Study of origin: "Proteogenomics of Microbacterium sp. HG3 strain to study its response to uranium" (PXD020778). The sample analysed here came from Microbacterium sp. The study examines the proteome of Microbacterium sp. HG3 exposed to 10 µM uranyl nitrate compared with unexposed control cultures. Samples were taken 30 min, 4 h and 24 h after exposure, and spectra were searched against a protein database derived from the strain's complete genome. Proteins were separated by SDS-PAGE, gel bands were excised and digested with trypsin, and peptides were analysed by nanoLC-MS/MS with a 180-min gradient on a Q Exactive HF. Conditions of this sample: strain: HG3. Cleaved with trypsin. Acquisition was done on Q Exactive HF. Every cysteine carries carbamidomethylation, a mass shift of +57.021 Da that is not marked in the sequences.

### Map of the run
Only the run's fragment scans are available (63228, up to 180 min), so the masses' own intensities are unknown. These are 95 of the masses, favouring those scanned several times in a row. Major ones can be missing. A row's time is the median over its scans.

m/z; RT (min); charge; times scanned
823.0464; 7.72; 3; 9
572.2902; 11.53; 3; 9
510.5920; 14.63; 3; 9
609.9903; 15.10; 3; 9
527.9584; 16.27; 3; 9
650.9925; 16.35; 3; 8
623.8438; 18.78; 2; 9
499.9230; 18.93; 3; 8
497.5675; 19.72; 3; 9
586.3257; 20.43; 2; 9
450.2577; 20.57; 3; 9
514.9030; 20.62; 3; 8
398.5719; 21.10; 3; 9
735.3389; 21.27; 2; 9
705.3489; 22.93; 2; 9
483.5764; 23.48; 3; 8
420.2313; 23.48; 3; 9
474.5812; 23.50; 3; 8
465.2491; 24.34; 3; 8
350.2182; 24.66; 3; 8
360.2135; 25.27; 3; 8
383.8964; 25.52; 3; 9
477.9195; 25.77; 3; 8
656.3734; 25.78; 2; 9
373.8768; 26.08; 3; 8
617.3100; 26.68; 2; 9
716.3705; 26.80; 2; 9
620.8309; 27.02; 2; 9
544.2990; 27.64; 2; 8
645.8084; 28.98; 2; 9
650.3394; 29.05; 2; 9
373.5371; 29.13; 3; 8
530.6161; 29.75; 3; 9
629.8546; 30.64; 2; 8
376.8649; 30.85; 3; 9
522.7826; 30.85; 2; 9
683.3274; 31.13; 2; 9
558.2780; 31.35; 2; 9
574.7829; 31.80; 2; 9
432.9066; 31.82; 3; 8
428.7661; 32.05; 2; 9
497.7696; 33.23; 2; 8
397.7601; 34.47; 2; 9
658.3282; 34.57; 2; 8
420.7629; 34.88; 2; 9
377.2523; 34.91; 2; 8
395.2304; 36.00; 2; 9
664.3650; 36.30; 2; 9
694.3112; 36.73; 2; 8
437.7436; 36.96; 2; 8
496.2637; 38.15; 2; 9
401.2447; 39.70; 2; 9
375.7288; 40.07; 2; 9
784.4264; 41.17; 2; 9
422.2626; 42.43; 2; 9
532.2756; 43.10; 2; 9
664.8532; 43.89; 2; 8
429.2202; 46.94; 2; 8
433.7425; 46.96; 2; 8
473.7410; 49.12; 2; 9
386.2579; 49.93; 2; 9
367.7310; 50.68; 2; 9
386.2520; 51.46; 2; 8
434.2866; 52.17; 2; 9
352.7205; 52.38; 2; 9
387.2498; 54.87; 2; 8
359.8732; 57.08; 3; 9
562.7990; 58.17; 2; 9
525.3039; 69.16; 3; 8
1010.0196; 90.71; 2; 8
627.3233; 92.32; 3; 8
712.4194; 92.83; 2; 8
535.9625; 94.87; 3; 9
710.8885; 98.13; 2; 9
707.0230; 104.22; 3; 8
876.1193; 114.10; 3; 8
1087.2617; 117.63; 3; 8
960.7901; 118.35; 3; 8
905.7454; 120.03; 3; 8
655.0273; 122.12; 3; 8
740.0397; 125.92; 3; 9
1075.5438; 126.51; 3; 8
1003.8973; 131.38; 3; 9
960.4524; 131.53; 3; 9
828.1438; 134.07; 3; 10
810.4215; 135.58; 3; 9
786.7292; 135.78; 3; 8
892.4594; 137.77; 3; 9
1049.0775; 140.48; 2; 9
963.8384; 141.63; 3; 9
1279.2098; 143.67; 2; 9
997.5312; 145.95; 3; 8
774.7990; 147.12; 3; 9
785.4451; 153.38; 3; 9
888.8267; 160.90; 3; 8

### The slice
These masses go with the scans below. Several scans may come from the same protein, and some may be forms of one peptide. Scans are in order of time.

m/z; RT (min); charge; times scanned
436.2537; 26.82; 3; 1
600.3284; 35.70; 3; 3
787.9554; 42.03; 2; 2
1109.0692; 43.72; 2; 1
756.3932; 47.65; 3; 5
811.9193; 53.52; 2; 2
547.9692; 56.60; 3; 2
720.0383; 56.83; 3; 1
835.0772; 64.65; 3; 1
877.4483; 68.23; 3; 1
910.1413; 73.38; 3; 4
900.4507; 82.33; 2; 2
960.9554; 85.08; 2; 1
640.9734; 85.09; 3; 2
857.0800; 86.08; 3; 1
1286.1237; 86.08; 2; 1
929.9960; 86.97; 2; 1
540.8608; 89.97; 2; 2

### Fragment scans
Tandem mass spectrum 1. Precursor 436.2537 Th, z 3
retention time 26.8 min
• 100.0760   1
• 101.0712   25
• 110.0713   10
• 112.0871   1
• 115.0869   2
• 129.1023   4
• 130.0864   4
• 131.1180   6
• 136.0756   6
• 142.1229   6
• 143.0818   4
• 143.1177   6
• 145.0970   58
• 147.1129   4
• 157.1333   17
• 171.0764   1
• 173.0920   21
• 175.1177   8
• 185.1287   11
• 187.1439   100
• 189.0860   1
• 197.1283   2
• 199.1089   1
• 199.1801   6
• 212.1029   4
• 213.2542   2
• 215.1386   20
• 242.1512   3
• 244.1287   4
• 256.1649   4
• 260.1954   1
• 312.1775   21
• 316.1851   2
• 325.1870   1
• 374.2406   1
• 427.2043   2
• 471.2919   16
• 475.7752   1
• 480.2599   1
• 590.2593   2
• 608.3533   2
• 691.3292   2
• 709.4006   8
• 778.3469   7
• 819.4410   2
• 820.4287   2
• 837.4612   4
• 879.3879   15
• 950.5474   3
Peak annotations: y1 +K (147.1129) | y2 +L (260.1954) | y3 +N (374.2406) | y4 +P (471.2919) | y5 +H (608.3533) | y6 +T (709.4006) | y7 +Q (837.4612) | y8 +L (950.5474) | y8++ (475.7752) | b2 +TA (173.0920) | b3 +A (244.1287) | y1-H2O (129.1023) | y1-NH3 (130.0864) | y7-NH3 (820.4287) | b8-NH3 (819.4410) | a2 (145.0970) | int(AAL) (256.1649) | int(PNL) (325.1870) | int(LQTH) (480.2599) | imm(Q) (101.0712) | imm(H) (110.0713)
Call: TAALLQTHPNLK (0.99)

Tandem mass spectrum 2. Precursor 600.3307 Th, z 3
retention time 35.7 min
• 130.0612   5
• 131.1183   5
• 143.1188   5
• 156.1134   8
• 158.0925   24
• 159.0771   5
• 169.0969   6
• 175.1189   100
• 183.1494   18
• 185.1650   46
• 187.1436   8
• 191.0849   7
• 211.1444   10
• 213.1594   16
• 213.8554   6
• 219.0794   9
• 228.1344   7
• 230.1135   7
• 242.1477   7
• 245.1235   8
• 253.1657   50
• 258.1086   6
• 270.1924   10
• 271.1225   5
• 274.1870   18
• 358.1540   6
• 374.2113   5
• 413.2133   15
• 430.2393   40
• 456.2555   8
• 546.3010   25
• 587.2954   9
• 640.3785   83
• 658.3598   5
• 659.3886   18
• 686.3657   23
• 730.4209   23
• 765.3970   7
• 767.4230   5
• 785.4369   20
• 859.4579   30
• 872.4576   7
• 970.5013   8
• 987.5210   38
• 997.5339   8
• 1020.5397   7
Peak annotations: y1 +R (175.1189) | y4 +PAS (430.2393) | y6 +PI (640.3785) | y14++ (765.3970) | b2 +LR (270.1924) | b4 +GE (456.2555) | b5 +M (587.2954) | b6 +V (686.3657) | b7 +V (785.4369) | b8 +S (872.4576) | y1-NH3 (158.0925) | y2-NH3 (245.1235) | y4-NH3 (413.2133) | y9-NH3 (997.5339) | b2-NH3 (253.1657) | b7-H2O (767.4230) | int(AS) (159.0771) | int(PA) (169.0969) | int(PI-CO) (183.1494) | int(SM-CO) (191.0849) | int(PI) (211.1444) | int(SM) (219.0794)
Call: LRGEMVVSMRPIPASR (0.99)

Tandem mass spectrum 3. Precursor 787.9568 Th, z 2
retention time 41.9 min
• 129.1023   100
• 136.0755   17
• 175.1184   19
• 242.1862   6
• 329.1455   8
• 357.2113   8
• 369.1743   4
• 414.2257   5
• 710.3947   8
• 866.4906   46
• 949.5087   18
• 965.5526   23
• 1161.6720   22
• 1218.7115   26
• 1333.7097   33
Peak annotations: y1 +R (175.1184) | y6 (710.3947) | y8 +GV (866.4906) | y9 +V (965.5526) | y11 +PV (1161.6720) | y12 +G (1218.7115) | y13 +D (1333.7097) | b2 +LK (242.1862) | b3 +D (357.2113) | int(DGPV) (369.1743)
Call: LKDGPVVGVHLLGDR (0.99)

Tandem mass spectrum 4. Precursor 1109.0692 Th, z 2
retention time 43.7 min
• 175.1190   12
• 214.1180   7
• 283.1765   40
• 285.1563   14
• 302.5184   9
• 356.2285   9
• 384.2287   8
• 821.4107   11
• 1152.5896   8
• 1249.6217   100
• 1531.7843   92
Peak annotations: y1 +R (175.1190) | y7 (821.4107) | y10 +PYA (1152.5896) | y11 +P (1249.6217) | y14 +PGK (1531.7843) | b3 +AAA (214.1180) | b4 +A (285.1563) | b5 +V (384.2287) | a5 (356.2285) | int(PGK) (283.1765)
Call: AAAAVNSTPGKPPYAPYISADR (0.90)

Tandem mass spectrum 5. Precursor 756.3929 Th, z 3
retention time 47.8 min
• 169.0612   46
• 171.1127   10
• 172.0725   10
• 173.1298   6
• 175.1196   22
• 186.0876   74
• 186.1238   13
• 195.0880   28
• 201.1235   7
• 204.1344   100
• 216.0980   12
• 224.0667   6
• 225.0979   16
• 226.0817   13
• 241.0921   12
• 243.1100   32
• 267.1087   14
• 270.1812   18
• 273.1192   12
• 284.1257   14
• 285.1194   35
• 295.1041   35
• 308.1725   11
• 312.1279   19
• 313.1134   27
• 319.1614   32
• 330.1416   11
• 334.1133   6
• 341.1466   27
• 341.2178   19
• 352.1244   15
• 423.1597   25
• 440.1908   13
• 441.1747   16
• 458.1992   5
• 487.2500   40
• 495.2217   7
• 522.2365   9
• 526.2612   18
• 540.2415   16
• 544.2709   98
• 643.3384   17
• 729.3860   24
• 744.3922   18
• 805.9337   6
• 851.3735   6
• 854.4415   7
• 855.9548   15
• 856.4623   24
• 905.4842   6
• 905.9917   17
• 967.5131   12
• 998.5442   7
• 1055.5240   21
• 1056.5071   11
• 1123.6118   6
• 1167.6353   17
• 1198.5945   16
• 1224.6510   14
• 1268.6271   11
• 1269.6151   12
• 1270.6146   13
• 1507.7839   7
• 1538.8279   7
Peak annotations: y2 +GK (204.1344) | y3 +D (319.1614) | y5 +PA (487.2500) | y6 +G (544.2709) | y7 +V (643.3384) | y8 +T (744.3922) | y12 (1198.5945) | y17++ (855.9548) | y18++ +V (905.4842) | b2 +AN (186.0876) | b3 +G (243.1100) | b4 +S (330.1416) | b5 +Q (458.1992) | y2-H2O (186.1238) | y6-H2O (526.2612) | b2-NH3 (169.0612) | b3-H2O (225.0979) | b3-NH3 (226.0817) | b4-H2O (312.1279) | b4-NH3 (313.1134) | b5-H2O (440.1908) | b5-NH3 (441.1747) | b6-NH3 (540.2415) | int(NG) (172.0725) | int(VT-CO) (173.1298) | int(VT) (201.1235) | int(SQ) (216.0980) | int(GSQ) (273.1192) | int(PAD) (284.1257) | int(GPAD) (341.1466) | y17++ iso1 (856.4623)
Call: ANGSQVTVGVRPEDITVGPADGK (0.99)

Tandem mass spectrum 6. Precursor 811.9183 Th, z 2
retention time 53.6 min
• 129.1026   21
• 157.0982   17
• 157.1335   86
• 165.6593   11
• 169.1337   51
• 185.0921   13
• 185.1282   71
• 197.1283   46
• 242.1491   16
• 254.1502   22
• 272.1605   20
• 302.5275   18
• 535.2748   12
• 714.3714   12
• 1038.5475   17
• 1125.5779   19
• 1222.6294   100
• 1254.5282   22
Peak annotations: y5 (535.2748) | y10 (1038.5475) | y11 +S (1125.5779) | y12 +P (1222.6294) | b2 +AL (185.1282) | b3 +S (272.1605) | y1-H2O (129.1026) | b3-H2O (254.1502) | a2 (157.1335) | int(PS-CO) (157.0982) | int(PS) (185.0921)
Call: ALSEPSGGLYIAESTK (0.90)

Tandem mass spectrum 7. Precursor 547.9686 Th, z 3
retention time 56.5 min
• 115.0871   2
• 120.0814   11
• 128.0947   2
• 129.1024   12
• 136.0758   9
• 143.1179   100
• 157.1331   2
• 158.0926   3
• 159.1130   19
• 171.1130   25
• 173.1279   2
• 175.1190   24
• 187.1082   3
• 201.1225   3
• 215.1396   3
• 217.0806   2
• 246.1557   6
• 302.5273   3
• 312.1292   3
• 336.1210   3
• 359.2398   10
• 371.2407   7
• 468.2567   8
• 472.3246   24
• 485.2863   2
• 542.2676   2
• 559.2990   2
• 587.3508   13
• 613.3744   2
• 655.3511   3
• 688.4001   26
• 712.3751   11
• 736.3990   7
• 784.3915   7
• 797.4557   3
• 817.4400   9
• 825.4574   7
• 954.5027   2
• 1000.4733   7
Peak annotations: y1 +R (175.1190) | y2 +A (246.1557) | y3 +L (359.2398) | y4 +I (472.3246) | y5 +D (587.3508) | y6 +T (688.4001) | y7 +E (817.4400) | y13++ (736.3990) | b2 +AV (171.1130) | b7 (712.3751) | b8 +L (825.4574) | b9 +E (954.5027) | y1-NH3 (158.0926) | a2 (143.1179) | int(TD) (217.0806)
Call: AVGDRVNLETDILAR (0.99)
Source protein: Riboflavin synthase (NMQ05_12350, A0ACD4B2W3, Microbacterium maritypicum)

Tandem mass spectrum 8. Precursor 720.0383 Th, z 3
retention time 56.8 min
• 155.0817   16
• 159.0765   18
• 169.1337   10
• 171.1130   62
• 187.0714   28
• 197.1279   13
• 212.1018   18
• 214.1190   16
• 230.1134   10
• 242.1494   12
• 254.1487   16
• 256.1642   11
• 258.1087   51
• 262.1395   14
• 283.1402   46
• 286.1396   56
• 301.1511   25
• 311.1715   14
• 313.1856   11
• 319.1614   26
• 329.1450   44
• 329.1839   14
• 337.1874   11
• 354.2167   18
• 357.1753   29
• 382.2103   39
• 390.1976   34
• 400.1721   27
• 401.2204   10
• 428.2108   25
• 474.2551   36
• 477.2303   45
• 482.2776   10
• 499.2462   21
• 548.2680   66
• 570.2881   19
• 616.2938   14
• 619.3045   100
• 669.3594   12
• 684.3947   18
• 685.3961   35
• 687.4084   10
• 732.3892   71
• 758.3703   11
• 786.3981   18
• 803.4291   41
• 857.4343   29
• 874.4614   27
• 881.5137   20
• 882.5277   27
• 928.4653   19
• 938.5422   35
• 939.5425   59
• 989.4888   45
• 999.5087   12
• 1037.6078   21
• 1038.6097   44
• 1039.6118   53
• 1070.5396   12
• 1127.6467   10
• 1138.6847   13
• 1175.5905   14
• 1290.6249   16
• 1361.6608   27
Peak annotations: y2 +DK (262.1395) | y3 +G (319.1614) | y4 +A (390.1976) | y5 +S (477.2303) | y6 +A (548.2680) | y7 +A (619.3045) | y8 +L (732.3892) | y9 +A (803.4291) | y10 +A (874.4614) | y11 +D (989.4888) | y13 +SV (1175.5905) | y14 +D (1290.6249) | y15 +A (1361.6608) | b2 +VA (171.1130) | b3 +D (286.1396) | b4 +A (357.1753) | b5 +A (428.2108) | b6 +A (499.2462) | b7 +A (570.2881) | b8 +V (669.3594) | b12 (1070.5396) | y3-H2O (301.1511) | y5-H2O++ (230.1134) | y9-NH3 (786.3981) | y10-NH3 (857.4343) | y21-NH3++ (928.4653) | a4 (329.1839) | int(AS) (159.0765) | int(AD) (187.0714) | int(AAA) (214.1190) | int(AAV) (242.1494) | int(AAL) (256.1642) | int(ADA) (258.1087) | int(AAAV) (313.1856) | int(ADAA) (329.1450)
Call: VADAAAAVKADSVDAALAASAGDK (0.99)

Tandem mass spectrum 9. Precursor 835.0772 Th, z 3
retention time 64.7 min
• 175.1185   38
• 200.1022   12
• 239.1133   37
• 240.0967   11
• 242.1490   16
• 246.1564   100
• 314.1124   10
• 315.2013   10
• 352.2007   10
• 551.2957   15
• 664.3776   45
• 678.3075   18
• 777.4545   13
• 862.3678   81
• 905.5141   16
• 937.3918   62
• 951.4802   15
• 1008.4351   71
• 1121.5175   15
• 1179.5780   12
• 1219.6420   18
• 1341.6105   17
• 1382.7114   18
Peak annotations: y1 +R (175.1185) | y2 +A (246.1564) | y6 (678.3075) | y8 +GW[Oxidation] (937.3918) | y9 +A (1008.4351) | y10 +I (1121.5175) | y12 +GY (1341.6105) | b2 +TH (239.1133) | b3 +I (352.2007) | b5 +AQ (551.2957) | b6 +I (664.3776) | b7 +L (777.4545) | b8 +Q (905.5141) | b11 +QEG (1219.6420) | b12 +Y (1382.7114) | y7-H2O (862.3678) | int(AQ) (200.1022) | int(QI) (242.1490)
Call: THIAQILQQEGYIAGW[Oxidation]ETSDAR (0.75); else something else (0.25)
Source protein: Small ribosomal subunit protein uS8 (rpsH, A0A4Y4B6G3, Microbacterium maritypicum), if the peptide is right

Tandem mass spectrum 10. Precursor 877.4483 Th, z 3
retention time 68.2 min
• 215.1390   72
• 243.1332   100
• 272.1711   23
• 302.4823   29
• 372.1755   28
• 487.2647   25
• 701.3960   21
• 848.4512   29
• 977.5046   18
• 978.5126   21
Peak annotations: y2 +PR (272.1711) | y5 +GSA (487.2647) | y7 +TI (701.3960) | y8 +F (848.4512) | y9 +E (977.5046) | b2 +LE (243.1332) | b3 +E (372.1755) | a2 (215.1390) | y9 iso1 (978.5126)
Call: LEEVDEPRKEWQLEFTIGSAPR picked at isotope +1 (0.90)

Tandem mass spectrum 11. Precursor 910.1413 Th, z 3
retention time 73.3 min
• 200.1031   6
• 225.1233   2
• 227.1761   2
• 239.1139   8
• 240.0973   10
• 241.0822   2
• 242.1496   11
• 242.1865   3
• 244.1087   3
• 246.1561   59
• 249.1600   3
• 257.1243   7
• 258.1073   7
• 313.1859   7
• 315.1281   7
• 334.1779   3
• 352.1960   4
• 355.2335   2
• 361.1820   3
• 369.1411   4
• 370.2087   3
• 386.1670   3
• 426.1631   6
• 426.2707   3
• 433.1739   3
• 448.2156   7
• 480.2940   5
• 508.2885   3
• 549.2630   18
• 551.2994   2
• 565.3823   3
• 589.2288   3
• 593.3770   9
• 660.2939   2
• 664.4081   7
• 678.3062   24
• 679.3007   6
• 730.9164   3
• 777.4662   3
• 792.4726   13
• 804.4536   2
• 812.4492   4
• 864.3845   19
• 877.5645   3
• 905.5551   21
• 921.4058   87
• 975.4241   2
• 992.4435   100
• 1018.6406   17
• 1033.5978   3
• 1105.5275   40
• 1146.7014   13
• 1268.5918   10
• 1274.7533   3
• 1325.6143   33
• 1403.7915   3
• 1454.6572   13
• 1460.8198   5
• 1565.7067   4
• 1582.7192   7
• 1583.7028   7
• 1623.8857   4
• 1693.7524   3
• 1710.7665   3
Peak annotations: y2 +AR (246.1561) | y3 +D (361.1820) | y4 +S (448.2156) | y5 +T (549.2630) | y6 +E (678.3062) | y7 +W (864.3845) | y8 +G (921.4058) | y9 +A (992.4435) | y10 +I (1105.5275) | y11 +Y (1268.5918) | y12 +G (1325.6143) | y13 +E (1454.6572) | y14 +Q (1582.7192) | y15 +Q (1710.7665) | b2 +LK (242.1865) | b4 +TH (480.2940) | b5 +I (593.3770) | b6 +A (664.4081) | b7 +Q (792.4726) | b8 +I (905.5551) | b9 +L (1018.6406) | b10 +Q (1146.7014) | b11 +Q (1274.7533) | b12 +E (1403.7915) | b13 +G (1460.8198) | b13++ (730.9164) | b14 +Y (1623.8857) | b14++ (812.4492) | y6-H2O (660.2939) | y9-NH3 (975.4241) | y15-NH3 (1693.7524) | a5 (565.3823) | a8 (877.5645) | int(AQ) (200.1031) | int(IL) (227.1761) | int(TH) (239.1139) | int(QE-H2O) (240.0973) | int(QI) (242.1496) | int(GW) (244.1087) | int(QQ) (257.1243) | int(QE) (258.1073) | int(IAQ) (313.1859) | int(QEG) (315.1281) | int(GYI) (334.1779) | int(THI) (352.1960) | int(QIL) (355.2335) | int(LQQ) (370.2087) | int(QQE) (386.1670) | int(IAQI) (426.2707)
Call: LKTHIAQILQQEGYIAGWETSDAR (0.99)
Source protein: Small ribosomal subunit protein uS8 (rpsH, A0A4Y4B6G3, Microbacterium maritypicum)

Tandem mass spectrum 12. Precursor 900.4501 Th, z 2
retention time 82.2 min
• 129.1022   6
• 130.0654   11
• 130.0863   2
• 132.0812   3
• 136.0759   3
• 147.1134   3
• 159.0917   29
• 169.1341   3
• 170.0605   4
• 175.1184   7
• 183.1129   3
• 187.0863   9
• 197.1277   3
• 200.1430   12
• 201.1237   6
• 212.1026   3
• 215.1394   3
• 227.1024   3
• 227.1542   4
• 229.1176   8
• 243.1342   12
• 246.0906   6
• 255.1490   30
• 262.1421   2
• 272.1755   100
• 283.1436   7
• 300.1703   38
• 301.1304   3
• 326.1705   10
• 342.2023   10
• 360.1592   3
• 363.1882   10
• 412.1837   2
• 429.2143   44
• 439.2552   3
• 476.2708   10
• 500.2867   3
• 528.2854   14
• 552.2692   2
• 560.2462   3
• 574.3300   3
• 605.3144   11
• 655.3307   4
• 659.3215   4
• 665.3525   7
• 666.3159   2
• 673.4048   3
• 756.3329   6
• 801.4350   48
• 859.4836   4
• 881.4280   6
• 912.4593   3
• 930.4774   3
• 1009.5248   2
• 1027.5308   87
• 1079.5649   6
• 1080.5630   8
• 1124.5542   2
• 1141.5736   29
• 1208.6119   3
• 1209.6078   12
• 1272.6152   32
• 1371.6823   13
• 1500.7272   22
Peak annotations: y1 +K (147.1134) | y2 +D (262.1421) | y3 +T (363.1882) | y4 +L (476.2708) | y5 +E (605.3144) | y7 +PV (801.4350) | y8 +E (930.4774) | y9 +P (1027.5308) | y10 +N (1141.5736) | y11 +M (1272.6152) | y12 +V (1371.6823) | y13 +E (1500.7272) | b2 +WI (300.1703) | b3 +E (429.2143) | b4 +V (528.2854) | b5 +M (659.3215) | y1-H2O (129.1022) | y1-NH3 (130.0863) | y8-H2O (912.4593) | y9-H2O (1009.5248) | y10-NH3 (1124.5542) | b6-NH3 (756.3329) | a2 (272.1755) | a4 (500.2867) | int(PV-CO) (169.1341) | int(PV) (197.1277) | int(EV-CO) (201.1237) | int(NP) (212.1026) | int(LT) (215.1394) | int(PE) (227.1024) | int(EV) (229.1176) | int(IE) (243.1342) | int(MN) (246.0906) | int(EPV) (326.1705) | int(IEV) (342.2023) | int(EVM) (360.1592) | int(PVEL) (439.2552) | int(PEPVE) (552.2692) | int(PVELTD) (655.3307) | int(PEPVEL) (665.3525) | imm(W) (159.0917)
Call: WIEVMNPEPVELTDK (0.99)

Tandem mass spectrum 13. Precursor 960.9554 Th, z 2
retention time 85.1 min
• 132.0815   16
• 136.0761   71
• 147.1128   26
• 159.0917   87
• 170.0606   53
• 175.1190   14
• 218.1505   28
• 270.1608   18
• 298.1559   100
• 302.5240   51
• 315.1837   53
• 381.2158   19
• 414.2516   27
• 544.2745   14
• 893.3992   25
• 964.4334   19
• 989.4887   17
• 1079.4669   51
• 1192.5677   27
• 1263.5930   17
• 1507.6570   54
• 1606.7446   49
Peak annotations: y1 +K (147.1128) | y2 +A (218.1505) | y3 +Y (381.2158) | y4 +Y (544.2745) | y7 +AYD (893.3992) | y8 +A (964.4334) | y9 +D (1079.4669) | y10 +L (1192.5677) | y11 +A (1263.5930) | y13 +DE (1507.6570) | y14 +V (1606.7446) | b2 +WK (315.1837) | b3 +V (414.2516) | b2-NH3 (298.1559) | imm(Y) (136.0761) | imm(W) (159.0917)
Call: WKVDEALDAAYDYYAK (0.99)

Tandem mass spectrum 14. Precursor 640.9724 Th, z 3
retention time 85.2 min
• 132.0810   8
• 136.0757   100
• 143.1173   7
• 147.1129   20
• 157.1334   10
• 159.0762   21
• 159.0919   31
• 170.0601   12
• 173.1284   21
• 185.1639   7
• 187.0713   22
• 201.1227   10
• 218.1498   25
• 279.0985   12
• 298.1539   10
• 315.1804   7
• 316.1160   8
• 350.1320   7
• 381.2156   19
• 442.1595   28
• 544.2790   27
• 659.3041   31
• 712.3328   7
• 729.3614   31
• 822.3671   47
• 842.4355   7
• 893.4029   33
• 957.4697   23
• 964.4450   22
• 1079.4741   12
Same neutral mass as scan 13, at another charge and at about the same time. Recurring here: scan 13's b2, y1, y2, y3, y4, y7, y8 and y9.
Peak annotations: y1 +K (147.1129) | y2 +A (218.1498) | y3 +Y (381.2156) | y4 +Y (544.2790) | y5 +D (659.3041) | y6 +Y (822.3671) | y7 +A (893.4029) | y8 +A (964.4450) | y9 +D (1079.4741) | b2 +WK (315.1804) | b6 (729.3614) | b7 +L (842.4355) | b8 +D (957.4697) | y2-NH3 (201.1227) | b2-NH3 (298.1539) | b6-NH3 (712.3328) | int(DA-CO) (159.0762) | int(DA) (187.0713) | int(YD) (279.0985) | int(DEA) (316.1160) | int(AYD) (350.1320) | int(YDY) (442.1595) | imm(Y) (136.0757) | imm(W) (159.0919)
Call: WKVDEALDAAYDYYAK (0.99)

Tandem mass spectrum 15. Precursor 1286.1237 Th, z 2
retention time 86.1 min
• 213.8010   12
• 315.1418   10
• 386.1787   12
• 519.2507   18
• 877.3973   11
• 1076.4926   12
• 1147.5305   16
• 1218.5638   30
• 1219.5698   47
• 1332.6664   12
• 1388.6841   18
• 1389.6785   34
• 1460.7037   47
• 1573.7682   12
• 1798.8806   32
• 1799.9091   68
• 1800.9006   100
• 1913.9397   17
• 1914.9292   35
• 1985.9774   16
Peak annotations: y4 (519.2507) | y8 (877.3973) | y11 +GAA (1076.4926) | y12 +A (1147.5305) | y13 +A (1218.5638) | y15 +GI (1388.6841) | y19 (1798.8806) | b3 +AGW (315.1418) | b4 +A (386.1787) | y13 iso1 (1219.5698) | y15 iso1 (1389.6785)
Call: AGWAAEANPEIAGIAAGAAAATDSEQR picked at isotope +2 (0.85); else something else (0.15)

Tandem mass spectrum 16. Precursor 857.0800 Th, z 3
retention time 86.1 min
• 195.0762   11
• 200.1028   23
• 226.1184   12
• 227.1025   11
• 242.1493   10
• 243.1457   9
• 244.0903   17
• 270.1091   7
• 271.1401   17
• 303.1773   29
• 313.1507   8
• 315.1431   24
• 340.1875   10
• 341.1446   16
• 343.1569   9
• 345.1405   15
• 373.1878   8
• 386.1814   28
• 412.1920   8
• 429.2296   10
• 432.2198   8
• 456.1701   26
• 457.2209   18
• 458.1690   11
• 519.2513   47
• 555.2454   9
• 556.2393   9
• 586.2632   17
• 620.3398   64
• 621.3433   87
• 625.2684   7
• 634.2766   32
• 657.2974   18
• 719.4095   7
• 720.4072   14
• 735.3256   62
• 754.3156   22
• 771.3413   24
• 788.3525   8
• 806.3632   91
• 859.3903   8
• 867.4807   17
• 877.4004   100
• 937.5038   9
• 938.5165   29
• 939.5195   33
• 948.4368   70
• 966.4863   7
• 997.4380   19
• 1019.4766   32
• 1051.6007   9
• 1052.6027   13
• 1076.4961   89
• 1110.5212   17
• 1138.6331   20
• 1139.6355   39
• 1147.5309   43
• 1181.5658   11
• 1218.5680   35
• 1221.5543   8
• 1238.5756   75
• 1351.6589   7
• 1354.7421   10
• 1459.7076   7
Peak annotations: y2 +QR (303.1773) | y3 +E (432.2198) | y4 +S (519.2513) | y5 +D (634.2766) | y6 +T (735.3256) | y7 +A (806.3632) | y8 +A (877.4004) | y9 +A (948.4368) | y10 +A (1019.4766) | y11 +G (1076.4961) | y12 +A (1147.5309) | y13 +A (1218.5680) | y16 +AGI (1459.7076) | b3 +AGW (315.1431) | b4 +A (386.1814) | b5 +A (457.2209) | b6 +E (586.2632) | b7 +A (657.2974) | b8 +N (771.3413) | b10 +PE (997.4380) | b11 +I (1110.5212) | b12 +A (1181.5658) | b13 +G (1238.5756) | b14 +I (1351.6589) | y7-H2O (788.3525) | y8-H2O (859.3903) | b8-NH3 (754.3156) | b13-NH3 (1221.5543) | int(AAG) (200.1028) | int(PE) (227.1025) | int(IAG) (242.1493) | int(AAGA) (271.1401) | int(PEI) (340.1875) | int(NPE) (341.1446) | int(SEQ) (345.1405)
Call: AGWAAEANPEIAGIAAGAAAATDSEQR (0.99)

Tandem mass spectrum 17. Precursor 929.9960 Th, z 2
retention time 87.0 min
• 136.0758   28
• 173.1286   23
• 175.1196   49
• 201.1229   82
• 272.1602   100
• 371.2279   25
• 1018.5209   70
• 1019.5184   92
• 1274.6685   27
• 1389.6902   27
Peak annotations: y1 +R (175.1196) | y9 (1019.5184) | y12 +AAL (1274.6685) | y13 +D (1389.6902) | b2 +SI (201.1229) | b3 +A (272.1602) | b4 +V (371.2279) | a2 (173.1286)
Call: SIAVVDAALGDTTIIN[Deamidated]ER (0.50); else something else (0.50)

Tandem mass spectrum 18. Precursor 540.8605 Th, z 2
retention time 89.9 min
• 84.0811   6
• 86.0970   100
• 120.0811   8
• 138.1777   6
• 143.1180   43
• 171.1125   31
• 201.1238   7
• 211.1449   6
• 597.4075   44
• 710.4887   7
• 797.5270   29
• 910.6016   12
Peak annotations: y5 (597.4075) | y6 +L (710.4887) | y7 +S (797.5270) | y8 +L (910.6016) | b2 +AV (171.1125) | a2 (143.1180) | int(LS) (201.1238) | int(LP) (211.1449) | imm(L/I) (86.0970)
Call: AVLSLPLVLR (0.90)

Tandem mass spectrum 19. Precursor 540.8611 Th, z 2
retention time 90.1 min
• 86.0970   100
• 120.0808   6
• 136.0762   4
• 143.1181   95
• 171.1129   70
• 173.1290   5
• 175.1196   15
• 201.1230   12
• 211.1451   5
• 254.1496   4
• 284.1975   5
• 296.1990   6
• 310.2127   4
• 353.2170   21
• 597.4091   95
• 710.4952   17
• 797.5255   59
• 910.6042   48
The same precursor as scan 18 and at about the same time. Recurring here: that scan's b2, y5, y6, y7 and y8.
Peak annotations: y1 +R (175.1196) | y5 (597.4091) | y6 +L (710.4952) | y7 +S (797.5255) | y8 +L (910.6042) | b2 +AV (171.1129) | b3 +L (284.1975) | b4-H2O (353.2170) | a2 (143.1181) | int(LS-CO) (173.1290) | int(LS) (201.1230) | int(LP) (211.1451) | int(PLV) (310.2127) | imm(L/I) (86.0970)
Call: AVLSLPLVLR (0.99)

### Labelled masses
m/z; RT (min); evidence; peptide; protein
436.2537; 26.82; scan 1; TAALLQTHPNLK; -
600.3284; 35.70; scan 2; LRGEMVVSMRPIPASR; -
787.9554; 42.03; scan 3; LKDGPVVGVHLLGDR; -
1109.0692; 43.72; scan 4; AAAAVNSTPGKPPYAPYISADR; -
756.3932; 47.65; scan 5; ANGSQVTVGVRPEDITVGPADGK; -
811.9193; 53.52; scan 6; ALSEPSGGLYIAESTK; -
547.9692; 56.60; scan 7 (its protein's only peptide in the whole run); AVGDRVNLETDILAR; Riboflavin synthase (A0ACD4B2W3) (rests on one peptide)
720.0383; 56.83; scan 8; VADAAAAVKADSVDAALAASAGDK; -
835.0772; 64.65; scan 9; THIAQILQQEGYIAGW[Oxidation]ETSDAR (uncertain); rpsH, if the peptide is right
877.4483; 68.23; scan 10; LEEVDEPRKEWQLEFTIGSAPR picked at isotope +1; -
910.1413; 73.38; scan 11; LKTHIAQILQQEGYIAGWETSDAR; rpsH
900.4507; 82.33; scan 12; WIEVMNPEPVELTDK; -
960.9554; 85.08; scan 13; WKVDEALDAAYDYYAK; -
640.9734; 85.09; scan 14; WKVDEALDAAYDYYAK; -
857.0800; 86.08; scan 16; AGWAAEANPEIAGIAAGAAAATDSEQR; -
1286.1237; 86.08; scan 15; AGWAAEANPEIAGIAAGAAAATDSEQR picked at isotope +2; -
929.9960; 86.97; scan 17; SIAVVDAALGDTTIIN[Deamidated]ER (only a guess); -
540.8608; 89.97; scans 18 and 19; AVLSLPLVLR; -